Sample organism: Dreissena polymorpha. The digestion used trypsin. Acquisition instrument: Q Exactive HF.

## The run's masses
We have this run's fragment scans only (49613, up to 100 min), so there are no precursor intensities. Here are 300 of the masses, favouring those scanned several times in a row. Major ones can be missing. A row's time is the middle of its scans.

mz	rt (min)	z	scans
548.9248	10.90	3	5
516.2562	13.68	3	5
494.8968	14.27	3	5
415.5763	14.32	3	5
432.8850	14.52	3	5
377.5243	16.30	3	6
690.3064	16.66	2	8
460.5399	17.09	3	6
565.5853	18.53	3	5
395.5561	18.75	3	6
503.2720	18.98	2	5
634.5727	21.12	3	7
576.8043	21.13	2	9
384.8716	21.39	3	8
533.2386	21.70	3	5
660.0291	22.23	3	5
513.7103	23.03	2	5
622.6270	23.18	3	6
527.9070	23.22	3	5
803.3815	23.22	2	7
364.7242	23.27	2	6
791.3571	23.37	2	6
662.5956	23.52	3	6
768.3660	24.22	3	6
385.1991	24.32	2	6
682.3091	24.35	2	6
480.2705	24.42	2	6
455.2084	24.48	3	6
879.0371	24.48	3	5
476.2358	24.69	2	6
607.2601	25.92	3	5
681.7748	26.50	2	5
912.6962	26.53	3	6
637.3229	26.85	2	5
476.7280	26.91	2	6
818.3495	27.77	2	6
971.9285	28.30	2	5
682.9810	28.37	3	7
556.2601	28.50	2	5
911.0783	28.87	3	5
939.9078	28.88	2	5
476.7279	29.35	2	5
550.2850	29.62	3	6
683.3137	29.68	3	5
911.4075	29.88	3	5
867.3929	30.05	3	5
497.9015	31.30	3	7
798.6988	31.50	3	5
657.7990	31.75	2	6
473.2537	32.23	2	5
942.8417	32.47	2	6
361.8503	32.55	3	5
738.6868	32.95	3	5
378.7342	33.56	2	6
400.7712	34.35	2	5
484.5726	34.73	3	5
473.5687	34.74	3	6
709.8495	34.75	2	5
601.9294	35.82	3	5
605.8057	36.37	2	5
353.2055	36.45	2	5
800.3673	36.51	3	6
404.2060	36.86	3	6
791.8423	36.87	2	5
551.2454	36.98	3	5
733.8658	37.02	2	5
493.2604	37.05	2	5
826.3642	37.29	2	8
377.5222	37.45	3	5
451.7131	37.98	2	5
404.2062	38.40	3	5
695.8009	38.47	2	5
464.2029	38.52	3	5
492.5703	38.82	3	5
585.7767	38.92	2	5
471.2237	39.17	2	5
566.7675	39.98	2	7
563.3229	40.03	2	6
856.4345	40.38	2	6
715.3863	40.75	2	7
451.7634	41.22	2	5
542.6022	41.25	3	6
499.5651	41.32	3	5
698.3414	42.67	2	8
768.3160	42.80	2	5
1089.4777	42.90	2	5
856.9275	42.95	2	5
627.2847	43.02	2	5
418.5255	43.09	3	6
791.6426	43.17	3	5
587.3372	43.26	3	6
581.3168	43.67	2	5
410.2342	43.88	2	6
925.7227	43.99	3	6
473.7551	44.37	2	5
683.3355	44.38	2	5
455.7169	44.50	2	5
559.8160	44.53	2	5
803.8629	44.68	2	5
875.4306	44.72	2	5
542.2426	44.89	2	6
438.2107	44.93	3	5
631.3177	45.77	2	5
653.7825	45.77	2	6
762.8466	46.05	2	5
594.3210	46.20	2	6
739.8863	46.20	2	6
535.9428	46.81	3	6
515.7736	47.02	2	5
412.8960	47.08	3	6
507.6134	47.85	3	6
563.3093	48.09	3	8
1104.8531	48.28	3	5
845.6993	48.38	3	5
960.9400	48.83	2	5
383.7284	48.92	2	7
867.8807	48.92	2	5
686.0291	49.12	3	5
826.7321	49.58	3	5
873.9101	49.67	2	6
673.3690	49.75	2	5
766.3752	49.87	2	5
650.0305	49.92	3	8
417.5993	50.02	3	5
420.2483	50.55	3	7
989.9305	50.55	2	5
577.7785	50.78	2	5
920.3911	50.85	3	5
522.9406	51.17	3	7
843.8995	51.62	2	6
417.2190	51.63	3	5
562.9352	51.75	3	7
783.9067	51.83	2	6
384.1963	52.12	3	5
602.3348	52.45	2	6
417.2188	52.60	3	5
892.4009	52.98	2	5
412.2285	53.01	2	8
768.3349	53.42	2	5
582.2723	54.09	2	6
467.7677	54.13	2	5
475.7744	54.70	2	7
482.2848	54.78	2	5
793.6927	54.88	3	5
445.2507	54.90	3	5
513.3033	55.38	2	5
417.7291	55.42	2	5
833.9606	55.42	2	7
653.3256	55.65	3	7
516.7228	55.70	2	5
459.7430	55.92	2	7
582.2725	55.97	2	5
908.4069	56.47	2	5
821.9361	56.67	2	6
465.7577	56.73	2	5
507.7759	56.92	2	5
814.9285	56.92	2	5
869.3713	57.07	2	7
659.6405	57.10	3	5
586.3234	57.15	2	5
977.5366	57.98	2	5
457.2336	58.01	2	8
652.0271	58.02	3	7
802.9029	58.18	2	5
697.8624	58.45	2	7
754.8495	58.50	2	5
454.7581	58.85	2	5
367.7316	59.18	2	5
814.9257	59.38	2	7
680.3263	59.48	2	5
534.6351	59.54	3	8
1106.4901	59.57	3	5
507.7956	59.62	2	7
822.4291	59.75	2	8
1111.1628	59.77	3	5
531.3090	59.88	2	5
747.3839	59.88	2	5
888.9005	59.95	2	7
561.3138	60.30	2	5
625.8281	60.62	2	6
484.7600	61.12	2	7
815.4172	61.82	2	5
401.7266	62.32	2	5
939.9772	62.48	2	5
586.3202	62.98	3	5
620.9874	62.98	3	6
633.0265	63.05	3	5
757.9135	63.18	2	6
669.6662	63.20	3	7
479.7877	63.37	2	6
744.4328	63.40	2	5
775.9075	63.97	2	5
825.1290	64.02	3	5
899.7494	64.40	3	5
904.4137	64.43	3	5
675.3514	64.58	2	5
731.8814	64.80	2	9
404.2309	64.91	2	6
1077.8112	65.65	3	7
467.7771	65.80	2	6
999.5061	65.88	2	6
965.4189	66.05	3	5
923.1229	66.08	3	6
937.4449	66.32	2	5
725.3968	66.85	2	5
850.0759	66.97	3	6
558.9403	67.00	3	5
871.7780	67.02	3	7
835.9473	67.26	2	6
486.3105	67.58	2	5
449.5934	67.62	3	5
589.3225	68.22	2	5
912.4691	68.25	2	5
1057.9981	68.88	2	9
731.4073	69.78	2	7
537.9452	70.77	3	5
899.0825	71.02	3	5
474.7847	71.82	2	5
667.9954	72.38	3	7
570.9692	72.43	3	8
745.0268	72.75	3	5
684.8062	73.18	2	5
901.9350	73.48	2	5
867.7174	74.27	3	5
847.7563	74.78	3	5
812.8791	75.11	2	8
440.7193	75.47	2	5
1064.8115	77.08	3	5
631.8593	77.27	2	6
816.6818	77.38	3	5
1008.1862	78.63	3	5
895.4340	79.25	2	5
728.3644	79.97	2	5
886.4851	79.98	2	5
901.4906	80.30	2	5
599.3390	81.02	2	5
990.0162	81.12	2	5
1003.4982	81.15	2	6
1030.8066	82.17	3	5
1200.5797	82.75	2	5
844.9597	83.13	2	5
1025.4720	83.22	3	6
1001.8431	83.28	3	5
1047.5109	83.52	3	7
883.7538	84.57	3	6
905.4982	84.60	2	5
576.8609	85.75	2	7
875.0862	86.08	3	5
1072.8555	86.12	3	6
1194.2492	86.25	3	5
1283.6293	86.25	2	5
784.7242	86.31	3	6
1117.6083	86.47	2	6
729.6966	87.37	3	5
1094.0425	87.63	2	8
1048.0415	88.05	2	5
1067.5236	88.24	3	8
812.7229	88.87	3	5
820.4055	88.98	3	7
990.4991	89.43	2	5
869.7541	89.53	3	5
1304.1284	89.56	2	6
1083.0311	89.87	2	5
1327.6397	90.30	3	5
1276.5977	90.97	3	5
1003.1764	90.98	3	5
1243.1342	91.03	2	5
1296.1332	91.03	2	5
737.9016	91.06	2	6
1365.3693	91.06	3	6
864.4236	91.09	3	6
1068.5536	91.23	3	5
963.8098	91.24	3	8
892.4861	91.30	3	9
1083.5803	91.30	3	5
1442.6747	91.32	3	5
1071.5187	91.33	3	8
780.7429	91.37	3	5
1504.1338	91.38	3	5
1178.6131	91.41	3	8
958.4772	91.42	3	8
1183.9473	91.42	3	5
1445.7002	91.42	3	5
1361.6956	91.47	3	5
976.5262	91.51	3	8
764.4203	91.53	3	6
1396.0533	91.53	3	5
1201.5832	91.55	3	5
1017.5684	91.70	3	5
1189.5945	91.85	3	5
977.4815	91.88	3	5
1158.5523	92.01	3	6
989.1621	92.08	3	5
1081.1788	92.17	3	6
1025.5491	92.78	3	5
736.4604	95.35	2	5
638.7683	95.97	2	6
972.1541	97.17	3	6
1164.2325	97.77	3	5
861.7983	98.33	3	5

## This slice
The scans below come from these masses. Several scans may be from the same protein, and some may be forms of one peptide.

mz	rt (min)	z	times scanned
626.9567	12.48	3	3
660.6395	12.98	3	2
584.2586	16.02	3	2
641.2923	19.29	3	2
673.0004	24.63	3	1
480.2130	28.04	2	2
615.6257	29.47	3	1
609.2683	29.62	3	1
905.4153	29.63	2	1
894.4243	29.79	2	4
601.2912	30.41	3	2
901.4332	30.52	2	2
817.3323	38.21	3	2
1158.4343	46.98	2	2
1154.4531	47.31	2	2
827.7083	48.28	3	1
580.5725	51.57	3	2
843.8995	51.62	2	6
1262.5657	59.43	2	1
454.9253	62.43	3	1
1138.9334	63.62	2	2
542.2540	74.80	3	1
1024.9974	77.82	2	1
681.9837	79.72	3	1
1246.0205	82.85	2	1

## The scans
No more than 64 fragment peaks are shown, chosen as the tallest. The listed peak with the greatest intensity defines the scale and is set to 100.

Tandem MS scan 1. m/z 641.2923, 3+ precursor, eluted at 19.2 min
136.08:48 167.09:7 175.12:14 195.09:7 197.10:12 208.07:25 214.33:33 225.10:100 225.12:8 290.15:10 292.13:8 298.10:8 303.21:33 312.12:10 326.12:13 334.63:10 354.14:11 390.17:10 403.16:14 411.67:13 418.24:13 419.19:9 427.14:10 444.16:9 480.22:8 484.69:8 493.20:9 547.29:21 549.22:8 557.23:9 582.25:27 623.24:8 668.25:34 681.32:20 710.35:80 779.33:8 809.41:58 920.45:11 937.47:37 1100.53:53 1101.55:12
Best hit: SHEC(cam)HK(carb)YQVYEDRK
Certainty: 90%
Alternative assignments: -
Source protein: Platelet-derived growth factor (PDGF) family profile domain-containing protein (DPMN_116218, A0A9D4QTC7)
Matched peaks: 303.21 = y(2) | 418.24 = y(3) | 547.29 = y(4) | 710.35 = y(5) | 809.41 = y(6) | 937.47 = y(7) | 1100.53 = y(8) | 225.10 = b(2) | 354.14 = b(3) | 326.12 = b(5)++ | 411.67 = b(6)++ | 493.20 = b(7)++ | 557.23 = b(8)++ | 920.45 = y(7)-NH3 | 403.16 = b(6)-NH3++ | 484.69 = b(7)-NH3++ | 197.10 = a(2) | 292.13 = internal-YQ | 298.10 = internal-C(cam)H | 427.14 = internal-HEC(cam) | 136.08 = immonium Y

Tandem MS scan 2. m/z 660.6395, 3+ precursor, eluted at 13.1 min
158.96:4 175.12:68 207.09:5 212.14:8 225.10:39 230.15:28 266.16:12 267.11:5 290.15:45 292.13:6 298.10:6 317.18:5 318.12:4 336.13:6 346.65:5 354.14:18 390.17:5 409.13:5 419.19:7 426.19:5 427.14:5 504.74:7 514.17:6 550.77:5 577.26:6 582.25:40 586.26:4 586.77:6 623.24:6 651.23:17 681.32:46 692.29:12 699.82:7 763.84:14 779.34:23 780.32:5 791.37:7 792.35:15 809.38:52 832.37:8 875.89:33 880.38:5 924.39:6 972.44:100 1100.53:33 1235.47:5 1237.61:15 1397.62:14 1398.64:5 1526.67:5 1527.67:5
Best hit: TKSHEC(cam)HKYQVYEDR
Certainty: 99%
Alternative assignments: -
Source protein: Platelet-derived growth factor (PDGF) family profile domain-containing protein (DPMN_116218, A0A9D4QTC7)
Matched peaks: 175.12 = y(1) | 290.15 = y(2) | 419.19 = y(3) | 582.25 = y(4) | 681.32 = y(5) | 809.38 = y(6) | 972.44 = y(7) | 1100.53 = y(8) | 550.77 = y(8)++ | 1237.61 = y(9) | 1397.62 = y(10) | 1526.67 = y(11) | 763.84 = y(11)++ | 832.37 = y(12)++ | 875.89 = y(13)++ | 230.15 = b(2) | 317.18 = b(3) | 880.38 = b(7) | 504.74 = b(8)++ | 1398.64 = b(11) | 791.37 = y(6)-H2O | 792.35 = y(6)-NH3 | 212.14 = b(2)-H2O | 577.26 = b(9)-H2O++ | 207.09 = internal-SH-H2O | 225.10 = internal-SH | 266.16 = internal-HK | 267.11 = internal-HE | 292.13 = internal-YQ | 298.10 = internal-C(cam)H | 336.13 = internal-SHE-H2O | 354.14 = internal-SHE | 409.13 = internal-HEC(cam)-H2O | 426.19 = internal-C(cam)HK | 427.14 = internal-HEC(cam) | 514.17 = internal-SHEC(cam) | 1527.67 = y(11) iso1

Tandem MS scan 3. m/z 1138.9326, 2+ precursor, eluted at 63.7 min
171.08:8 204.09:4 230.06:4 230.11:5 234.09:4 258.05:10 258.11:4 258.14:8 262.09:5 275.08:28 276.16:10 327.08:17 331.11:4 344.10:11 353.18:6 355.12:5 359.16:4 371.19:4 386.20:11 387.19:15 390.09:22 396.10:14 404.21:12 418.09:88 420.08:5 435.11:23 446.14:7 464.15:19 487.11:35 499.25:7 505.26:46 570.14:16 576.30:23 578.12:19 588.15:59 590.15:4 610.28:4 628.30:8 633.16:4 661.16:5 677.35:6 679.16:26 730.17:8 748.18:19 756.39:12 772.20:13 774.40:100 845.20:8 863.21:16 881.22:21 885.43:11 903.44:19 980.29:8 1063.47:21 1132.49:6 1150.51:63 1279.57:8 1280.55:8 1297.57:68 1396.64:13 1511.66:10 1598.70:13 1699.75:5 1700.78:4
Best hit: C(pyrocam)GGC(cam)C(cam)TSDVFSC(cam)EPTATQEK
Certainty: 70%
Alternative assignments: -
Source protein: Platelet-derived growth factor (PDGF) family profile domain-containing protein (DPMN_116218, A0A9D4QTC7), if the peptide is right
Matched peaks: 276.16 = y(2) | 404.21 = y(3) | 505.26 = y(4) | 576.30 = y(5) | 677.35 = y(6) | 774.40 = y(7) | 903.44 = y(8) | 1063.47 = y(9) | 1150.51 = y(10) | 1297.57 = y(11) | 1396.64 = y(12) | 1511.66 = y(13) | 1598.70 = y(14) | 1699.75 = y(15) | 258.05 = b(3) | 418.09 = b(4) | 578.12 = b(5) | 679.16 = b(6) | 881.22 = b(8) | 980.29 = b(9) | 258.14 = y(2)-H2O | 386.20 = y(3)-H2O | 387.19 = y(3)-NH3 | 756.39 = y(7)-H2O | 885.43 = y(8)-H2O | 1132.49 = y(10)-H2O | 1279.57 = y(11)-H2O | 1280.55 = y(11)-NH3 | 661.16 = b(6)-H2O | 748.18 = b(7)-H2O | 863.21 = b(8)-H2O | 230.06 = a(3) | 390.09 = a(4) | 230.11 = internal-TQ | 234.09 = internal-C(cam)T-CO | 258.11 = internal-QE | 262.09 = internal-C(cam)T | 275.08 = internal-GGC(cam) | 359.16 = internal-TQE | 371.19 = internal-PTAT | 435.11 = internal-GGC(cam)C(cam) | 464.15 = internal-C(cam)TSD | 499.25 = internal-PTATQ

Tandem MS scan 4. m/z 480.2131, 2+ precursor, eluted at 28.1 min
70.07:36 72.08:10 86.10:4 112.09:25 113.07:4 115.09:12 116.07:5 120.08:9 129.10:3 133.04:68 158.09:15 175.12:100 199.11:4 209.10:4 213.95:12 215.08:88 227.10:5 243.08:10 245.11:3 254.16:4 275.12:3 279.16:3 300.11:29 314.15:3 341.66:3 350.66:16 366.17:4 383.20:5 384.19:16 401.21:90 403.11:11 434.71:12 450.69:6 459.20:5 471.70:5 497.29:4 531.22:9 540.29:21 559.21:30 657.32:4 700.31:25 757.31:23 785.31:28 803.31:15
Best hit: C(pyrocam)VC(cam)RPER
Certainty: 50%
Alternative assignments: -
Source protein: Platelet-derived growth factor (PDGF) family profile domain-containing protein (DPMN_116218, A0A9D4QTC7), if the peptide is right
Matched peaks: 175.12 = y(1) | 401.21 = y(3) | 279.16 = y(4)++ | 243.08 = b(2) | 403.11 = b(3) | 559.21 = b(4) | 785.31 = b(6) | 158.09 = y(1)-NH3 | 383.20 = y(3)-H2O | 384.19 = y(3)-NH3 | 540.29 = y(4)-NH3 | 700.31 = y(5)-NH3 | 350.66 = y(5)-NH3++ | 215.08 = a(2) | 531.22 = a(4) | 757.31 = a(6) | 471.70 = precursor-NH3++ | 199.11 = internal-PE-CO | 227.10 = internal-PE | 254.16 = internal-RP | 70.07 = immonium P | 72.08 = immonium V | 112.09 = immonium R-NH3 | 133.04 = immonium C(cam)

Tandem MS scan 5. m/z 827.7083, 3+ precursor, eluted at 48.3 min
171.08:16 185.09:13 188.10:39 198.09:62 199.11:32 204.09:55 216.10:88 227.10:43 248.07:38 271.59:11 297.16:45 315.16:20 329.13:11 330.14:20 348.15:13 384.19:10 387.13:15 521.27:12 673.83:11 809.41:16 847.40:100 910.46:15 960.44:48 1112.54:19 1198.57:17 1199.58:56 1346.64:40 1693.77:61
Best hit: NTVSC(cam)PEPSYFSTTTC(cam)KC(cam)TLK
Certainty: 99%
Alternative assignments: -
Source protein: Platelet-derived growth factor (PDGF) family profile domain-containing protein (DPMN_116218, A0A9D4QTC7)
Matched peaks: 521.27 = y(4) | 809.41 = y(6) | 910.46 = y(7) | 1112.54 = y(9) | 1199.58 = y(10) | 1346.64 = y(11) | 673.83 = y(11)++ | 1693.77 = y(14) | 847.40 = y(14)++ | 960.44 = y(16)++ | 216.10 = b(2) | 315.16 = b(3) | 198.09 = b(2)-H2O | 297.16 = b(3)-H2O | 384.19 = b(4)-H2O | 188.10 = a(2) | 185.09 = internal-PS | 199.11 = internal-PE-CO | 227.10 = internal-PE | 248.07 = internal-SC(cam) | 330.14 = internal-PSY-H2O | 348.15 = internal-PSY | 387.13 = internal-C(cam)PE

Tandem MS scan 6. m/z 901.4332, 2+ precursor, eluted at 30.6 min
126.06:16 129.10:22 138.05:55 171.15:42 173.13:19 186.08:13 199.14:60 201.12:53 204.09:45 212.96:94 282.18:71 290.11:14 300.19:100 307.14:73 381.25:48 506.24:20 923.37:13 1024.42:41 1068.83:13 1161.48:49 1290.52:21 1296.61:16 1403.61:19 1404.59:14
Best hit: unidentified

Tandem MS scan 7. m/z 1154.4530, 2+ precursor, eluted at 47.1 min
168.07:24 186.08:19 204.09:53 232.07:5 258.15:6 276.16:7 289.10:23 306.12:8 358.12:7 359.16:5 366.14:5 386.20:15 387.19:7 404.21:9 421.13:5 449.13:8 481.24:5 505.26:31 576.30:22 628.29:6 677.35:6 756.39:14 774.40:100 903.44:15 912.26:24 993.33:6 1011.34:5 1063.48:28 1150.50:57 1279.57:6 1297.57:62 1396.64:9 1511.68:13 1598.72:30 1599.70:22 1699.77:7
Best hit: C(pam)GGC(cam)C(cam)TSDVFSC(cam)EPTATQEK
Certainty: 70%
Alternative assignments: -
Source protein: Platelet-derived growth factor (PDGF) family profile domain-containing protein (DPMN_116218, A0A9D4QTC7), if the peptide is right
Matched peaks: 276.16 = y(2) | 404.21 = y(3) | 505.26 = y(4) | 576.30 = y(5) | 677.35 = y(6) | 774.40 = y(7) | 903.44 = y(8) | 1063.48 = y(9) | 1150.50 = y(10) | 1297.57 = y(11) | 1396.64 = y(12) | 1511.68 = y(13) | 1598.72 = y(14) | 1699.77 = y(15) | 232.07 = b(2) | 289.10 = b(3) | 449.13 = b(4) | 912.26 = b(8) | 1011.34 = b(9) | 258.15 = y(2)-H2O | 386.20 = y(3)-H2O | 387.19 = y(3)-NH3 | 756.39 = y(7)-H2O | 1279.57 = y(11)-H2O | 993.33 = b(9)-H2O | 421.13 = a(4) | 359.16 = internal-TQE | 628.29 = internal-PTATQE

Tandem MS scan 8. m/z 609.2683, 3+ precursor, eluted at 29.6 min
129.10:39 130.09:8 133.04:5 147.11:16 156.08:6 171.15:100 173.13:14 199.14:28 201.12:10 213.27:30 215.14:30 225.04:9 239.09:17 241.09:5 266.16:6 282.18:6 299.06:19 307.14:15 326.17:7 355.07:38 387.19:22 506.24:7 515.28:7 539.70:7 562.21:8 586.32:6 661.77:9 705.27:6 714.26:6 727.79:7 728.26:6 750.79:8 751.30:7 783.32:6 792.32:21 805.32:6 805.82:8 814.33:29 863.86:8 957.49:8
Best hit: VVTVIEHTQC(cam)DAQC(cam)K and a calcium ion in place of two protons (+37.947 Da), position not fixed by the fragments
Certainty: 40%
Alternative assignments: -
Source protein: Platelet-derived growth factor (PDGF) family profile domain-containing protein (DPMN_116218, A0A9D4QTC7), if the peptide is right
Matched peaks: 147.11 = y(1) | 307.14 = y(2) | 506.24 = y(4) | 814.33 = y(13)++ | 863.86 = y(14)++ | 199.14 = b(2) | 129.10 = y(1)-H2O | 130.09 = y(1)-NH3 | 705.27 = y(11)-H2O++ | 805.32 = y(13)-H2O++ | 805.82 = y(13)-NH3++ | 282.18 = b(3)-H2O | 171.15 = a(2) | 173.13 = internal-VT-CO | 201.12 = internal-VT | 133.04 = immonium C(cam)

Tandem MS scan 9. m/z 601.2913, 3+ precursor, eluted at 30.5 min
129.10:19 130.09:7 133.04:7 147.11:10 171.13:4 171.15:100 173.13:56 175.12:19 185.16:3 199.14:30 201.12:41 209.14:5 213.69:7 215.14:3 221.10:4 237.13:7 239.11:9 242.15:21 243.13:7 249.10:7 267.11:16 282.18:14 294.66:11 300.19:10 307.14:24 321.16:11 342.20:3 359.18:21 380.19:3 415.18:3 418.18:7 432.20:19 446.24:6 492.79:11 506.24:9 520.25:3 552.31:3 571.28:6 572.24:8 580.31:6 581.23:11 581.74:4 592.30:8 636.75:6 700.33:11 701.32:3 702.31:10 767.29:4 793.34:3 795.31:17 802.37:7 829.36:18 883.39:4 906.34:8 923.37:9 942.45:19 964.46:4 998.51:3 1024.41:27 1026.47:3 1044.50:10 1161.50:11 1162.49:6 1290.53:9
Best hit: unassigned

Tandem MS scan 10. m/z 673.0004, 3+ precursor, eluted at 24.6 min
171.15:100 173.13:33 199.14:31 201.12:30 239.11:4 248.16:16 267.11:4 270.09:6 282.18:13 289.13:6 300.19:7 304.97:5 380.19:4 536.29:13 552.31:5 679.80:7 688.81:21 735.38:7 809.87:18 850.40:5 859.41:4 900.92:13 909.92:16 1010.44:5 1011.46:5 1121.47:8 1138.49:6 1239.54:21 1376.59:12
Best hit: VVTVIEHTQC(cam)DAQC(cam)KTK
Certainty: 99%
Alternative assignments: -
Source protein: Platelet-derived growth factor (PDGF) family profile domain-containing protein (DPMN_116218, A0A9D4QTC7)
Matched peaks: 248.16 = y(2) | 536.29 = y(4) | 735.38 = y(6) | 850.40 = y(7) | 1010.44 = y(8) | 1138.49 = y(9) | 1239.54 = y(10) | 1376.59 = y(11) | 688.81 = y(11)++ | 809.87 = y(13)++ | 859.41 = y(14)++ | 909.92 = y(15)++ | 199.14 = b(2) | 300.19 = b(3) | 1121.47 = y(9)-NH3 | 679.80 = y(11)-H2O++ | 900.92 = y(15)-H2O++ | 282.18 = b(3)-H2O | 171.15 = a(2) | 173.13 = internal-VT-CO | 201.12 = internal-VT | 239.11 = internal-HT | 267.11 = internal-EH | 289.13 = internal-C(cam)K | 380.19 = internal-IEH

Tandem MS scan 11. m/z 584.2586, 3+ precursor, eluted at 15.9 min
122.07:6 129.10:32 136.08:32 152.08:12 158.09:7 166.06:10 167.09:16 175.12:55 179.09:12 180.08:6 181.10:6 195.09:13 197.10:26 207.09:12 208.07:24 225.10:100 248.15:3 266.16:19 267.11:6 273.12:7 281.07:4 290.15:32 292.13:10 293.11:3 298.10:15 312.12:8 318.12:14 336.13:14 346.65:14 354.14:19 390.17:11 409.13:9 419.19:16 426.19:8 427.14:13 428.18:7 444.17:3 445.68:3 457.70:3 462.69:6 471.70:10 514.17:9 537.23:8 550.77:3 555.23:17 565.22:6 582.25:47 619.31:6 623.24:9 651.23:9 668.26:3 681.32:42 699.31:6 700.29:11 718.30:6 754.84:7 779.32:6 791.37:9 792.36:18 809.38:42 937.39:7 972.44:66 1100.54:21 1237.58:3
Compared with scan 2, this peptide measures about 229.14 Da lighter. The peaks in common include that scan's y(2), y(3), y(4), y(5), y(6), y(7), y(8) and y(8)++. Moved by the same mass, divided by the ion's charge: that scan's b(7) to 651.23 (b(5) here), b(8)++ to 390.17 (b(6)++ here).
Best hit: SHEC(cam)HKYQVYEDR
Certainty: 99%
Alternative assignments: -
Source protein: Platelet-derived growth factor (PDGF) family profile domain-containing protein (DPMN_116218, A0A9D4QTC7)
Matched peaks: 175.12 = y(1) | 290.15 = y(2) | 419.19 = y(3) | 582.25 = y(4) | 681.32 = y(5) | 809.38 = y(6) | 972.44 = y(7) | 1100.54 = y(8) | 550.77 = y(8)++ | 619.31 = y(9)++ | 699.31 = y(10)++ | 225.10 = b(2) | 354.14 = b(3) | 514.17 = b(4) | 651.23 = b(5) | 779.32 = b(6) | 390.17 = b(6)++ | 471.70 = b(7)++ | 158.09 = y(1)-NH3 | 273.12 = y(2)-NH3 | 565.22 = y(4)-NH3 | 791.37 = y(6)-H2O | 792.36 = y(6)-NH3 | 754.84 = y(11)-H2O++ | 207.09 = b(2)-H2O | 336.13 = b(3)-H2O | 462.69 = b(7)-H2O++ | 197.10 = a(2) | 623.24 = a(5) | 266.16 = internal-HK | 267.11 = internal-HE | 292.13 = internal-YQ | 293.11 = internal-YE | 298.10 = internal-C(cam)H | 409.13 = internal-HEC(cam)-H2O | 426.19 = internal-C(cam)HK | 427.14 = internal-HEC(cam) | 555.23 = internal-EC(cam)HK | 136.08 = immonium Y

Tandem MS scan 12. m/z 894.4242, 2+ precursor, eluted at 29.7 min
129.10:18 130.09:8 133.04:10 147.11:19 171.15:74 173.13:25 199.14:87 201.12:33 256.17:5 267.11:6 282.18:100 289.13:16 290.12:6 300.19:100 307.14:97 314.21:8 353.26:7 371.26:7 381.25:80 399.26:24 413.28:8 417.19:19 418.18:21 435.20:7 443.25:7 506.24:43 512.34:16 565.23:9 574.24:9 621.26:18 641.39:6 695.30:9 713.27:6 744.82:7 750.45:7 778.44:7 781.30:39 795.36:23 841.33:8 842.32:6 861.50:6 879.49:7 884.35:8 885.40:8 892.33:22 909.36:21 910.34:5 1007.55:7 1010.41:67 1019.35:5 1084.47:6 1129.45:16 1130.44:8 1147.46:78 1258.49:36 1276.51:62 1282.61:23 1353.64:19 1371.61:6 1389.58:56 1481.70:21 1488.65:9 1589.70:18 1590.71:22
Compared with scan 10, this peptide measures about 229.15 Da lighter. The peaks in common include scan 10's b(2) and b(3). Shifted by that mass: that scan's y(4) to 307.14 (y(2) here), y(6) to 506.24 (y(4) here), y(7) to 621.26 (y(5) here), y(8) to 781.30 (y(6) here), y(9) to 909.36 (y(7) here).
Best hit: VVTVIEHTQC(cam)DAQC(cam)K
Certainty: 99%
Alternative assignments: -
Source protein: Platelet-derived growth factor (PDGF) family profile domain-containing protein (DPMN_116218, A0A9D4QTC7)
Matched peaks: 147.11 = y(1) | 307.14 = y(2) | 435.20 = y(3) | 506.24 = y(4) | 621.26 = y(5) | 781.30 = y(6) | 909.36 = y(7) | 1010.41 = y(8) | 1147.46 = y(9) | 574.24 = y(9)++ | 1276.51 = y(10) | 1389.58 = y(11) | 695.30 = y(11)++ | 1488.65 = y(12) | 744.82 = y(12)++ | 1589.70 = y(13) | 795.36 = y(13)++ | 199.14 = b(2) | 300.19 = b(3) | 399.26 = b(4) | 512.34 = b(5) | 641.39 = b(6) | 778.44 = b(7) | 879.49 = b(8) | 1007.55 = b(9) | 1282.61 = b(11) | 1353.64 = b(12) | 1481.70 = b(13) | 129.10 = y(1)-H2O | 130.09 = y(1)-NH3 | 289.13 = y(2)-H2O | 290.12 = y(2)-NH3 | 417.19 = y(3)-H2O | 418.18 = y(3)-NH3 | 892.33 = y(7)-NH3 | 1129.45 = y(9)-H2O | 1130.44 = y(9)-NH3 | 565.23 = y(9)-H2O++ | 1258.49 = y(10)-H2O | 282.18 = b(3)-H2O | 381.25 = b(4)-H2O | 171.15 = a(2) | 371.26 = a(4) | 750.45 = a(7) | 173.13 = internal-VT-CO | 201.12 = internal-VT | 267.11 = internal-EH | 314.21 = internal-TVI | 413.28 = internal-VTVI | 443.25 = internal-TVIE | 133.04 = immonium C(cam) | 1590.71 = y(13) iso1

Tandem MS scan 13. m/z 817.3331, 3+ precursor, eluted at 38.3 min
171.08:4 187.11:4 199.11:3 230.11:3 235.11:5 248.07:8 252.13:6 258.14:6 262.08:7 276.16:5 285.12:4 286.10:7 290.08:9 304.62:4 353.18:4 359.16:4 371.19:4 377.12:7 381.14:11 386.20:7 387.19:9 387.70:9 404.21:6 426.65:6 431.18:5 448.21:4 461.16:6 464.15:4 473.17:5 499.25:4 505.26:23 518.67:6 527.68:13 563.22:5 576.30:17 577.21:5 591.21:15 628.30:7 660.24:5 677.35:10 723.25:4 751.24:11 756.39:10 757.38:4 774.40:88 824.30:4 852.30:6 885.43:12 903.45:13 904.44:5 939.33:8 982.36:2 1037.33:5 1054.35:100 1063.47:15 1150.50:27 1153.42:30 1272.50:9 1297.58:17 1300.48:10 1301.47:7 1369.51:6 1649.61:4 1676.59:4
Best hit: RC(cam)GGC(cam)C(cam)TSDVFSC(cam)EPTATQEK
Certainty: 99%
Alternative assignments: -
Source protein: Platelet-derived growth factor (PDGF) family profile domain-containing protein (DPMN_116218, A0A9D4QTC7)
Matched peaks: 276.16 = y(2) | 404.21 = y(3) | 505.26 = y(4) | 576.30 = y(5) | 677.35 = y(6) | 774.40 = y(7) | 387.70 = y(7)++ | 903.45 = y(8) | 1063.47 = y(9) | 1150.50 = y(10) | 1297.58 = y(11) | 431.18 = b(4) | 591.21 = b(5) | 751.24 = b(6) | 852.30 = b(7) | 426.65 = b(7)++ | 939.33 = b(8) | 1054.35 = b(9) | 527.68 = b(9)++ | 1153.42 = b(10) | 577.21 = b(10)++ | 1300.48 = b(11) | 1676.59 = b(14) | 258.14 = y(2)-H2O | 386.20 = y(3)-H2O | 387.19 = y(3)-NH3 | 756.39 = y(7)-H2O | 757.38 = y(7)-NH3 | 885.43 = y(8)-H2O | 461.16 = b(8)-H2O++ | 1037.33 = b(9)-NH3 | 518.67 = b(9)-H2O++ | 1369.51 = b(12)-H2O | 563.22 = a(5) | 723.25 = a(6) | 824.30 = a(7) | 199.11 = internal-PT | 230.11 = internal-TQ | 235.11 = internal-FS | 248.07 = internal-SC(cam) | 262.08 = internal-C(cam)T | 290.08 = internal-C(cam)E | 359.16 = internal-TQE | 371.19 = internal-PTAT | 499.25 = internal-PTATQ

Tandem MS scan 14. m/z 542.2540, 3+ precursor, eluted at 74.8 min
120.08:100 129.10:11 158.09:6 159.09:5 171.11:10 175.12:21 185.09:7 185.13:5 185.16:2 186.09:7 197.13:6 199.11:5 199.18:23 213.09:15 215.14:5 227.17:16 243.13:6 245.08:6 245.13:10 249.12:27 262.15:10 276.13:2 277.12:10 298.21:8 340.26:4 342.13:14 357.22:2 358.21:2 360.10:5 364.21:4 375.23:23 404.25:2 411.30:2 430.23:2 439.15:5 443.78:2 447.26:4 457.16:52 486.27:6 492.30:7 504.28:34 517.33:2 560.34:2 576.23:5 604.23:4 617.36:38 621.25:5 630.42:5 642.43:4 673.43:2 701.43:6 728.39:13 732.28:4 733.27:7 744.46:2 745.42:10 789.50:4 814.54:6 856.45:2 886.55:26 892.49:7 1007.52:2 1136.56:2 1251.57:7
Best hit: FEPDEDFQLELSR
Certainty: 99%
Alternative assignments: -
Source protein: Platelet-derived growth factor (PDGF) family profile domain-containing protein (DPMN_116218, A0A9D4QTC7)
Matched peaks: 175.12 = y(1) | 262.15 = y(2) | 375.23 = y(3) | 504.28 = y(4) | 617.36 = y(5) | 745.42 = y(6) | 892.49 = y(7) | 1007.52 = y(8) | 1136.56 = y(9) | 277.12 = b(2) | 733.27 = b(6) | 158.09 = y(1)-NH3 | 245.13 = y(2)-NH3 | 357.22 = y(3)-H2O | 358.21 = y(3)-NH3 | 486.27 = y(4)-H2O | 728.39 = y(6)-NH3 | 364.21 = y(6)-H2O++ | 249.12 = a(2) | 185.09 = internal-PD-CO | 213.09 = internal-PD | 215.14 = internal-LE-CO | 243.13 = internal-LE | 245.08 = internal-DE | 276.13 = internal-FQ | 342.13 = internal-EPD | 360.10 = internal-DED | 457.16 = internal-PDED | 604.23 = internal-PDEDF | 732.28 = internal-PDEDFQ | 120.08 = immonium F

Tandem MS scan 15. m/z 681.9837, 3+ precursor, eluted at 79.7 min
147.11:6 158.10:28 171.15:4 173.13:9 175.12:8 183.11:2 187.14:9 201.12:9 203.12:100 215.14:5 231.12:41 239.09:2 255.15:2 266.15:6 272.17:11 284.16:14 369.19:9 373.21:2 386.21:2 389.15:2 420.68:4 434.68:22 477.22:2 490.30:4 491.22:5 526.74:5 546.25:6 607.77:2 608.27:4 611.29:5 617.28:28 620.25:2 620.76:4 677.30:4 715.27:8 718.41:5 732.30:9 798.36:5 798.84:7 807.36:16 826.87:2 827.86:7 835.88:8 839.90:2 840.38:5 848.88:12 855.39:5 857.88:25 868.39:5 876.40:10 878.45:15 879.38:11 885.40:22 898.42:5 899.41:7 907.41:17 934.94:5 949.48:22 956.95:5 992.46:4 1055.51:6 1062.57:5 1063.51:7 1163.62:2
Best hit: MVVTGAAAEIALFDAC(cam)NPR + a potassium ion in place of a proton (+37.956 Da) (site open)
Certainty: 90%
Alternative assignments: -
Source protein: Platelet-derived growth factor (PDGF) family profile domain-containing protein (DPMN_116218, A0A9D4QTC7)
Matched peaks: 175.12 = y(1) | 272.17 = y(2) | 386.21 = y(3) | 546.25 = y(4) | 617.28 = y(5) | 732.30 = y(6) | 879.38 = y(7) | 992.46 = y(8) | 1063.51 = y(9) | 807.36 = y(15)++ | 857.88 = y(16)++ | 907.41 = y(17)++ | 956.95 = y(18)++ | 231.12 = b(2) | 255.15 = y(2)-NH3 | 369.19 = y(3)-NH3 | 715.27 = y(6)-NH3 | 798.36 = y(15)-H2O++ | 798.84 = y(15)-NH3++ | 848.88 = y(16)-H2O++ | 898.42 = y(17)-H2O++ | 203.12 = a(2) | 173.13 = internal-VT-CO | 183.11 = internal-VT-H2O | 201.12 = internal-VT

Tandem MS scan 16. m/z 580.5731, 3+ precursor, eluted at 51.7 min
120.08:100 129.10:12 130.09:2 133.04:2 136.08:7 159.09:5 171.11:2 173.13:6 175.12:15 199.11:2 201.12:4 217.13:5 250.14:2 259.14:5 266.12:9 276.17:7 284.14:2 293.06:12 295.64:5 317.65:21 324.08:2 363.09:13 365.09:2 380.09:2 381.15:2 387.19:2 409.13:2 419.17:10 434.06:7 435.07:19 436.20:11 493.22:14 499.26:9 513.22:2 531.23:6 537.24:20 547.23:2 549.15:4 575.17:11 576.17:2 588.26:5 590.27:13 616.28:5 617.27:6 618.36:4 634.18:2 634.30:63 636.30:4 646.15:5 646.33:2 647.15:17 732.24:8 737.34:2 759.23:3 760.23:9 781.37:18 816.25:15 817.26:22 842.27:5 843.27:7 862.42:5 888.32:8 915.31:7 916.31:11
Best hit: HQDPDITVFPTC(cam)TR + an iron(III) ion in place of three protons (+52.911 Da) (site open)
Certainty: 90%
Alternative assignments: -
Source protein: Platelet-derived growth factor (PDGF) family profile domain-containing protein (DPMN_116218, A0A9D4QTC7)
Matched peaks: 175.12 = y(1) | 276.17 = y(2) | 436.20 = y(3) | 537.24 = y(4) | 634.30 = y(5) | 317.65 = y(5)++ | 781.37 = y(6) | 266.12 = b(2) | 434.06 = b(3) | 646.15 = b(5) | 759.23 = b(6) | 259.14 = y(2)-NH3 | 419.17 = y(3)-NH3 | 616.28 = y(5)-H2O | 617.27 = y(5)-NH3 | 862.42 = y(7)-H2O | 842.27 = b(7)-H2O | 171.11 = internal-PT-CO | 173.13 = internal-TV-CO | 199.11 = internal-PT | 201.12 = internal-TV | 120.08 = immonium F | 133.04 = immonium C(cam)

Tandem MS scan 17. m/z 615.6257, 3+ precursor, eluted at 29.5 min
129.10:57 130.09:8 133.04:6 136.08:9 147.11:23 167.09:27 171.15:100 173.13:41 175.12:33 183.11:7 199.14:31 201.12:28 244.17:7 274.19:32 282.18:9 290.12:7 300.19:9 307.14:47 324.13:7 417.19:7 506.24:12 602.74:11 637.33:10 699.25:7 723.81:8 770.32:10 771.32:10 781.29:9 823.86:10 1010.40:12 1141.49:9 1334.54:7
Relative to scan 12, the neutral mass is about 57.02 Da heavier. Recurring here: scan 12's b(2), b(3), y(1), y(2), y(4) and y(8). Shifted by that mass, divided by the ion's charge: scan 12's y(9)++ to 602.74, y(11)++ to 723.81, y(13)++ to 823.86.
Best hit: VVTVIEH(cam)TQC(cam)DAQC(cam)K
Certainty: 75%
Alternative assignments: -
Source protein: Platelet-derived growth factor (PDGF) family profile domain-containing protein (DPMN_116218, A0A9D4QTC7), if the peptide is right
Matched peaks: 147.11 = y(1) | 307.14 = y(2) | 506.24 = y(4) | 1010.40 = y(8) | 602.74 = y(9)++ | 723.81 = y(11)++ | 823.86 = y(13)++ | 199.14 = b(2) | 300.19 = b(3) | 129.10 = y(1)-H2O | 130.09 = y(1)-NH3 | 290.12 = y(2)-NH3 | 282.18 = b(3)-H2O | 171.15 = a(2) | 173.13 = internal-VT-CO | 183.11 = internal-VT-H2O | 201.12 = internal-VT | 324.13 = internal-EH(cam) | 133.04 = immonium C(cam)

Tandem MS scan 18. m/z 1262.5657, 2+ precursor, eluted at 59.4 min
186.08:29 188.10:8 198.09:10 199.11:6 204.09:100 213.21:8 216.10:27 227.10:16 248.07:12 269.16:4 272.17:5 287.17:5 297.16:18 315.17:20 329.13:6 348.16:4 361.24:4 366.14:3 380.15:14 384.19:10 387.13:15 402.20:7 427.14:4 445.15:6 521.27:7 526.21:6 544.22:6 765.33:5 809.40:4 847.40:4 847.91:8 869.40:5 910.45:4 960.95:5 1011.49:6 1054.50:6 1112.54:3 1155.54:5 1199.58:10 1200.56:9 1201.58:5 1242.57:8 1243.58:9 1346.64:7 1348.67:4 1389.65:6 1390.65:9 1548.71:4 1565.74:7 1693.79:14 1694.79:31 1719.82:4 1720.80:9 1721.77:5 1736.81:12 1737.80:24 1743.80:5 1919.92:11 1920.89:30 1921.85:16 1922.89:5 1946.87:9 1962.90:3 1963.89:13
Best hit: unassigned

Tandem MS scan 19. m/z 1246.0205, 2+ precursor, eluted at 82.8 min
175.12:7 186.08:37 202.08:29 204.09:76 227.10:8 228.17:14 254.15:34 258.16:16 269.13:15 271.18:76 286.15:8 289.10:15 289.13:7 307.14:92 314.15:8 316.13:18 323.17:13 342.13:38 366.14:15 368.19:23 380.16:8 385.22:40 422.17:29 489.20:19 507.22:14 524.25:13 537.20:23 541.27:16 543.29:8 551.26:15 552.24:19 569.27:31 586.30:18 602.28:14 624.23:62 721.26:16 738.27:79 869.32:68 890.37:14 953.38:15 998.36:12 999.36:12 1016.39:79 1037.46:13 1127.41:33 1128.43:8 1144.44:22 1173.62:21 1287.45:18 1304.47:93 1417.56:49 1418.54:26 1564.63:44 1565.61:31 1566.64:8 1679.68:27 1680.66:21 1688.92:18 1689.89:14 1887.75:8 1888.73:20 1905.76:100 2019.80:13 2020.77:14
Best hit: VK(carb)NSNPEDFLC(cam)QFMNSDDC(cam)K
Certainty: 90%
Alternative assignments: -
Source protein: Platelet-derived growth factor (PDGF) family profile domain-containing protein (DPMN_116218, A0A9D4QTC7)
Matched peaks: 307.14 = y(2) | 422.17 = y(3) | 537.20 = y(4) | 624.23 = y(5) | 738.27 = y(6) | 869.32 = y(7) | 1016.39 = y(8) | 1144.44 = y(9) | 1304.47 = y(10) | 1417.56 = y(11) | 1564.63 = y(12) | 1905.76 = y(15) | 953.38 = y(15)++ | 2019.80 = y(16) | 271.18 = b(2) | 385.22 = b(3) | 586.30 = b(5) | 289.13 = y(2)-H2O | 721.26 = y(6)-NH3 | 999.36 = y(8)-NH3 | 1127.41 = y(9)-NH3 | 1287.45 = y(10)-NH3 | 1887.75 = y(15)-H2O | 1888.73 = y(15)-NH3 | 254.15 = b(2)-NH3 | 368.19 = b(3)-NH3 | 569.27 = b(5)-NH3 | 202.08 = internal-NS | 227.10 = internal-PE | 286.15 = internal-K(carb)N | 289.10 = internal-C(cam)Q | 316.13 = internal-NSN | 342.13 = internal-PED | 489.20 = internal-PEDF | 602.28 = internal-PEDFL

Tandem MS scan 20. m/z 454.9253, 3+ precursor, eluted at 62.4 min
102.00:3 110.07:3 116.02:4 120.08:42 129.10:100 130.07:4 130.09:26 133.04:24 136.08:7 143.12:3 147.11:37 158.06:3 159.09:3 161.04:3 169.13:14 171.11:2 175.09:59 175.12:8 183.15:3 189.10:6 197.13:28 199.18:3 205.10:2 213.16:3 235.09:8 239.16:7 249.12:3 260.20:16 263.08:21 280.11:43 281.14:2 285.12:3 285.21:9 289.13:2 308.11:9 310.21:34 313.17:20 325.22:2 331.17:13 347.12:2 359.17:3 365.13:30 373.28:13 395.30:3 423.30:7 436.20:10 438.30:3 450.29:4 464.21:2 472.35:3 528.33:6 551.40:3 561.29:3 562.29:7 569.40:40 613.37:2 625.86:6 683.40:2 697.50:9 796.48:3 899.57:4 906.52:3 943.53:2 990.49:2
Best hit: C(cam)FGVW(ox)KPVLLK
Certainty: 90%
Alternative assignments: -
Source protein: Platelet-derived growth factor (PDGF) family profile domain-containing protein (DPMN_116218, A0A9D4QTC7)
Matched peaks: 147.11 = y(1) | 260.20 = y(2) | 373.28 = y(3) | 472.35 = y(4) | 569.40 = y(5) | 285.21 = y(5)++ | 697.50 = y(6) | 899.57 = y(7) | 450.29 = y(7)++ | 528.33 = y(9)++ | 308.11 = b(2) | 365.13 = b(3) | 990.49 = b(8) | 129.10 = y(1)-H2O | 130.09 = y(1)-NH3 | 347.12 = b(3)-H2O | 133.04 = a(1) | 280.11 = a(2) | 169.13 = internal-PV-CO | 197.13 = internal-PV | 205.10 = internal-FG | 213.16 = internal-VL | 310.21 = internal-PVL | 325.22 = internal-KPV | 331.17 = internal-W(ox)K | 359.17 = internal-GVW(ox) | 423.30 = internal-PVLL | 120.08 = immonium F | 159.09 = immonium W

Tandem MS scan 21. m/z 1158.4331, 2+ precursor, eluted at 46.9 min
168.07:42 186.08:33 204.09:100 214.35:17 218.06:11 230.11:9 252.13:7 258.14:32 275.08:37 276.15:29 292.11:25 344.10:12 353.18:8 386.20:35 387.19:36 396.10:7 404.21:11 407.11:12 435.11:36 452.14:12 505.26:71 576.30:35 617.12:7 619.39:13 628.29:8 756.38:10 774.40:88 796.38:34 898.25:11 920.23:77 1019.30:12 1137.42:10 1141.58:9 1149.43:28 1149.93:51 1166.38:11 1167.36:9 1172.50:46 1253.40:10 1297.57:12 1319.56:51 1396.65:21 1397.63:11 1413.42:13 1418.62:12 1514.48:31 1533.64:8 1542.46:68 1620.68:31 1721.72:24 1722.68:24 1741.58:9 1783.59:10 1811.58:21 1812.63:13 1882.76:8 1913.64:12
Compared with scan 13, the neutral mass is about 134.13 Da lighter. Shared peaks include that scan's y(2), y(3), y(4), y(5), y(7) and y(11). Shifted by that mass: that scan's b(9) to 920.23 (b(8) here), b(10) to 1019.30 (b(9) here), b(11) to 1166.38 (b(10) here), b(14) to 1542.46 (b(13) here).
Best hit: C(cam)GGC(cam)C(cam)TSDVFSC(cam)EPTATQEK and a sodium ion in place of a proton (+21.982 Da), position not fixed by the fragments
Certainty: 90%
Alternative assignments: -
Source protein: Platelet-derived growth factor (PDGF) family profile domain-containing protein (DPMN_116218, A0A9D4QTC7)
Matched peaks: 276.15 = y(2) | 404.21 = y(3) | 505.26 = y(4) | 576.30 = y(5) | 774.40 = y(7) | 1297.57 = y(11) | 1396.65 = y(12) | 1533.64 = y(13) | 1620.68 = y(14) | 1721.72 = y(15) | 218.06 = b(2) | 275.08 = b(3) | 435.11 = b(4) | 920.23 = b(8) | 1019.30 = b(9) | 1166.38 = b(10) | 1253.40 = b(11) | 1413.42 = b(12) | 1542.46 = b(13) | 1811.58 = b(16) | 258.14 = y(2)-H2O | 386.20 = y(3)-H2O | 387.19 = y(3)-NH3 | 756.38 = y(7)-H2O | 407.11 = a(4) | 1514.48 = a(13) | 1149.43 = precursor-H2O++ | 1149.93 = precursor-NH3++ | 230.11 = internal-TQ | 628.29 = internal-PTATQE

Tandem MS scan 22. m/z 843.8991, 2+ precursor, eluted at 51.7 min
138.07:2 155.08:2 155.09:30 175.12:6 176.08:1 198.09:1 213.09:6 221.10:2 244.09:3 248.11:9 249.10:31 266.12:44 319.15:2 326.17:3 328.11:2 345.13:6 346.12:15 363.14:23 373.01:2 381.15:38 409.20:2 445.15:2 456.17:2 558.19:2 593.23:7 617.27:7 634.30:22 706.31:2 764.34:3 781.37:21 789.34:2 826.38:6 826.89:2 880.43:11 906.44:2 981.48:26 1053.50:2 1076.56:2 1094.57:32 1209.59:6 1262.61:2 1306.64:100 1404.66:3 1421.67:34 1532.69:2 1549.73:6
Against scan 16, the neutral mass is about 52.91 Da lighter. Shared peaks include that scan's b(2), y(1), y(5) and y(6). Moved by the same mass: scan 16's b(3) to 381.15, b(5) to 593.23, b(6) to 706.31.
Best hit: HQDPDITVFPTC(cam)TR
Certainty: 99%
Alternative assignments: -
Source protein: Platelet-derived growth factor (PDGF) family profile domain-containing protein (DPMN_116218, A0A9D4QTC7)
Matched peaks: 175.12 = y(1) | 634.30 = y(5) | 781.37 = y(6) | 880.43 = y(7) | 981.48 = y(8) | 1094.57 = y(9) | 1209.59 = y(10) | 1306.64 = y(11) | 1421.67 = y(12) | 1549.73 = y(13) | 266.12 = b(2) | 381.15 = b(3) | 593.23 = b(5) | 706.31 = b(6) | 906.44 = b(8) | 1053.50 = b(9) | 617.27 = y(5)-NH3 | 764.34 = y(6)-NH3 | 1076.56 = y(9)-H2O | 1404.66 = y(12)-NH3 | 248.11 = b(2)-H2O | 249.10 = b(2)-NH3 | 363.14 = b(3)-H2O | 213.09 = internal-DP | 244.09 = internal-QD | 326.17 = internal-PDI | 328.11 = internal-DPD

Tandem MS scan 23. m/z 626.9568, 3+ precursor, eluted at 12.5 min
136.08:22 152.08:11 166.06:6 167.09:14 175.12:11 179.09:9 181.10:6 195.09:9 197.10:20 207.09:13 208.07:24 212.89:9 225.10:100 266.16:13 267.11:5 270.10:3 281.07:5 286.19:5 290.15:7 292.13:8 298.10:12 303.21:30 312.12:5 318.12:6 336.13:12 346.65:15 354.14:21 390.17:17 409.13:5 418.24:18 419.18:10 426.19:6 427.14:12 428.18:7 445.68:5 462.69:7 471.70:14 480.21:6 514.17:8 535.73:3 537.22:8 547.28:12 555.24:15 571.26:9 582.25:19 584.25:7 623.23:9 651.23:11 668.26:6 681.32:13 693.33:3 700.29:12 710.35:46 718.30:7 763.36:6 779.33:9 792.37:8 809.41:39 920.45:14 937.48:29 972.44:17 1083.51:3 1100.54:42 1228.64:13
Against scan 1, this peptide measures about 43.01 Da lighter. Shared peaks include that scan's b(3), y(2), y(3), y(4), y(5), y(6), y(7) and y(8). Moved by the same mass, divided by the ion's charge: scan 1's b(6)++ to 390.17, b(7)++ to 471.70, b(8)++ to 535.73.
Best hit: SHEC(cam)HKYQVYEDRK
Certainty: 99%
Alternative assignments: -
Source protein: Platelet-derived growth factor (PDGF) family profile domain-containing protein (DPMN_116218, A0A9D4QTC7)
Matched peaks: 303.21 = y(2) | 418.24 = y(3) | 547.28 = y(4) | 710.35 = y(5) | 809.41 = y(6) | 937.48 = y(7) | 1100.54 = y(8) | 1228.64 = y(9) | 763.36 = y(11)++ | 225.10 = b(2) | 354.14 = b(3) | 514.17 = b(4) | 651.23 = b(5) | 779.33 = b(6) | 390.17 = b(6)++ | 471.70 = b(7)++ | 535.73 = b(8)++ | 286.19 = y(2)-NH3 | 693.33 = y(5)-NH3 | 920.45 = y(7)-NH3 | 1083.51 = y(8)-NH3 | 207.09 = b(2)-H2O | 336.13 = b(3)-H2O | 462.69 = b(7)-H2O++ | 197.10 = a(2) | 623.23 = a(5) | 266.16 = internal-HK | 267.11 = internal-HE | 270.10 = internal-C(cam)H-CO | 292.13 = internal-YQ | 298.10 = internal-C(cam)H | 409.13 = internal-HEC(cam)-H2O | 426.19 = internal-C(cam)HK | 427.14 = internal-HEC(cam) | 555.24 = internal-EC(cam)HK | 136.08 = immonium Y

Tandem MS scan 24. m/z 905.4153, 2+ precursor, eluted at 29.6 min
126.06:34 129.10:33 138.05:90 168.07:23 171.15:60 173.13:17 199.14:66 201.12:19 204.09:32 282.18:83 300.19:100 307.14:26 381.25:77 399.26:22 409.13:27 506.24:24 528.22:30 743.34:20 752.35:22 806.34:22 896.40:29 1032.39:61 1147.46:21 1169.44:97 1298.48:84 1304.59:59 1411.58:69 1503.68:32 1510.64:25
Relative to scan 12, this peptide measures about 21.98 Da heavier. The peaks in common include scan 12's b(2), b(3), b(4), y(2) and y(4). Moved by the same mass: scan 12's b(11) to 1304.59, b(13) to 1503.68, y(8) to 1032.39, y(9) to 1169.44, y(10) to 1298.48.
Best hit: VVTVIEHTQC(cam)DAQC(cam)K plus a sodium ion in place of a proton (+21.982 Da), site not determined
Certainty: 90%
Alternative assignments: -
Source protein: Platelet-derived growth factor (PDGF) family profile domain-containing protein (DPMN_116218, A0A9D4QTC7)
Matched peaks: 307.14 = y(2) | 506.24 = y(4) | 1032.39 = y(8) | 1169.44 = y(9) | 1298.48 = y(10) | 1411.58 = y(11) | 1510.64 = y(12) | 806.34 = y(13)++ | 199.14 = b(2) | 300.19 = b(3) | 399.26 = b(4) | 1304.59 = b(11) | 1503.68 = b(13) | 752.35 = b(13)++ | 129.10 = y(1)-H2O | 282.18 = b(3)-H2O | 381.25 = b(4)-H2O | 743.34 = b(13)-H2O++ | 171.15 = a(2) | 896.40 = precursor-H2O++ | 173.13 = internal-VT-CO | 201.12 = internal-VT

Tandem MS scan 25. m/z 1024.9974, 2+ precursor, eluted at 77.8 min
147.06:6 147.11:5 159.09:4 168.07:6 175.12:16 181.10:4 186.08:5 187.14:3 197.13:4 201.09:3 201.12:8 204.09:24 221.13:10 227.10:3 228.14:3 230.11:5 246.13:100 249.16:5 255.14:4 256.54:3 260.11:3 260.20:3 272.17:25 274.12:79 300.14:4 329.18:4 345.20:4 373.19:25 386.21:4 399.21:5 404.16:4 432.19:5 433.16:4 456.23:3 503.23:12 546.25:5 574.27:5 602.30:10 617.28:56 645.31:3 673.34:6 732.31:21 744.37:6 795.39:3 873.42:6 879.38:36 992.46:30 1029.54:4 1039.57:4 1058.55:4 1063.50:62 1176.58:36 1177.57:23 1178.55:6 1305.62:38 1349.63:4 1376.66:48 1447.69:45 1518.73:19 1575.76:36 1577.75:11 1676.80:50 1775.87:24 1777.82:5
Relative to scan 15, the neutral mass is about 5.05 Da heavier. Shared peaks include that scan's y(2), y(3), y(4), y(5), y(6), y(7), y(8) and y(9).
Best hit: (carb)-MVVTGAAAEIALFDAC(cam)NPR
Certainty: 75%
Alternative assignments: -
Source protein: Platelet-derived growth factor (PDGF) family profile domain-containing protein (DPMN_116218, A0A9D4QTC7), if the peptide is right
Matched peaks: 175.12 = y(1) | 272.17 = y(2) | 386.21 = y(3) | 546.25 = y(4) | 617.28 = y(5) | 732.31 = y(6) | 879.38 = y(7) | 992.46 = y(8) | 1063.50 = y(9) | 1176.58 = y(10) | 1305.62 = y(11) | 1376.66 = y(12) | 1447.69 = y(13) | 1518.73 = y(14) | 1575.76 = y(15) | 1676.80 = y(16) | 1775.87 = y(17) | 274.12 = b(2) | 373.19 = b(3) | 602.30 = b(6) | 673.34 = b(7) | 744.37 = b(8) | 873.42 = b(9) | 1777.82 = b(17) | 255.14 = y(2)-NH3 | 456.23 = b(4)-H2O | 147.06 = a(1) | 246.13 = a(2) | 345.20 = a(3) | 201.09 = internal-AE | 201.12 = internal-VT | 230.11 = internal-TGA | 329.18 = internal-VTGA

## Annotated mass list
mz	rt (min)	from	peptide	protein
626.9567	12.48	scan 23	SHEC(cam)HKYQVYEDRK	Platelet-derived growth factor (PDGF) family profile domain-containing protein (A0A9D4QTC7)
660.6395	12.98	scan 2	TKSHEC(cam)HKYQVYEDR	Platelet-derived growth factor (PDGF) family profile domain-containing protein (A0A9D4QTC7)
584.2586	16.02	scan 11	SHEC(cam)HKYQVYEDR	Platelet-derived growth factor (PDGF) family profile domain-containing protein (A0A9D4QTC7)
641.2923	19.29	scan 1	SHEC(cam)HK(carb)YQVYEDRK	Platelet-derived growth factor (PDGF) family profile domain-containing protein (A0A9D4QTC7)
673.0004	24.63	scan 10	VVTVIEHTQC(cam)DAQC(cam)KTK	Platelet-derived growth factor (PDGF) family profile domain-containing protein (A0A9D4QTC7)
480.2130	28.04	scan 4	C(pyrocam)VC(cam)RPER (uncertain)	Platelet-derived growth factor (PDGF) family profile domain-containing protein (A0A9D4QTC7), if the peptide is right
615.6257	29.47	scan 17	VVTVIEH(cam)TQC(cam)DAQC(cam)K (uncertain)	Platelet-derived growth factor (PDGF) family profile domain-containing protein (A0A9D4QTC7), if the peptide is right
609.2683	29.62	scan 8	VVTVIEHTQC(cam)DAQC(cam)K and a calcium ion in place of two protons (+37.947 Da), position not fixed by the fragments (only a guess)	Platelet-derived growth factor (PDGF) family profile domain-containing protein (A0A9D4QTC7), if the peptide is right
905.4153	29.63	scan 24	VVTVIEHTQC(cam)DAQC(cam)K and a sodium ion in place of a proton (+21.982 Da), position not fixed by the fragments	Platelet-derived growth factor (PDGF) family profile domain-containing protein (A0A9D4QTC7)
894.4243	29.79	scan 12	VVTVIEHTQC(cam)DAQC(cam)K	Platelet-derived growth factor (PDGF) family profile domain-containing protein (A0A9D4QTC7)
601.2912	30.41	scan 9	unassigned	-
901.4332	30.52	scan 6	unassigned	-
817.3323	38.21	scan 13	RC(cam)GGC(cam)C(cam)TSDVFSC(cam)EPTATQEK	Platelet-derived growth factor (PDGF) family profile domain-containing protein (A0A9D4QTC7)
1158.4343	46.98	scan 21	C(cam)GGC(cam)C(cam)TSDVFSC(cam)EPTATQEK, carrying a sodium ion in place of a proton (+21.982 Da) at an undetermined site	Platelet-derived growth factor (PDGF) family profile domain-containing protein (A0A9D4QTC7)
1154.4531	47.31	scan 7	C(pam)GGC(cam)C(cam)TSDVFSC(cam)EPTATQEK (uncertain)	Platelet-derived growth factor (PDGF) family profile domain-containing protein (A0A9D4QTC7), if the peptide is right
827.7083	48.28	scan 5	NTVSC(cam)PEPSYFSTTTC(cam)KC(cam)TLK	Platelet-derived growth factor (PDGF) family profile domain-containing protein (A0A9D4QTC7)
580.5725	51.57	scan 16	HQDPDITVFPTC(cam)TR with an iron(III) ion in place of three protons (+52.911 Da); the site is not settled	Platelet-derived growth factor (PDGF) family profile domain-containing protein (A0A9D4QTC7)
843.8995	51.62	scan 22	HQDPDITVFPTC(cam)TR	Platelet-derived growth factor (PDGF) family profile domain-containing protein (A0A9D4QTC7)
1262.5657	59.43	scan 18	unassigned	-
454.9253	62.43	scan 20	C(cam)FGVW(ox)KPVLLK	Platelet-derived growth factor (PDGF) family profile domain-containing protein (A0A9D4QTC7)
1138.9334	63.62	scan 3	C(pyrocam)GGC(cam)C(cam)TSDVFSC(cam)EPTATQEK (uncertain)	Platelet-derived growth factor (PDGF) family profile domain-containing protein (A0A9D4QTC7), if the peptide is right
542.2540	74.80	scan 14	FEPDEDFQLELSR	Platelet-derived growth factor (PDGF) family profile domain-containing protein (A0A9D4QTC7)
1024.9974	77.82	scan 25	(carb)-MVVTGAAAEIALFDAC(cam)NPR (uncertain)	Platelet-derived growth factor (PDGF) family profile domain-containing protein (A0A9D4QTC7), if the peptide is right
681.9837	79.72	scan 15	MVVTGAAAEIALFDAC(cam)NPR with a potassium ion in place of a proton (+37.956 Da); the site is not settled	Platelet-derived growth factor (PDGF) family profile domain-containing protein (A0A9D4QTC7)
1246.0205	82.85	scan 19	VK(carb)NSNPEDFLC(cam)QFMNSDDC(cam)K	Platelet-derived growth factor (PDGF) family profile domain-containing protein (A0A9D4QTC7)

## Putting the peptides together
- Scans 1, 2, 5, 10, 11, 12, 13, 14, 15, 16, 19, 20, 21, 22, 23 and 24: 13 peptides of Platelet-derived growth factor (PDGF) family profile domain-containing protein (DPMN_116218, A0A9D4QTC7). These scans cover residues 18-50, 66-84, 93-106, 109-129, 153-183, 218-238 and 341-351 of its 363 residues. Scans 3, 4, 7, 8, 17 and 25 may belong here too.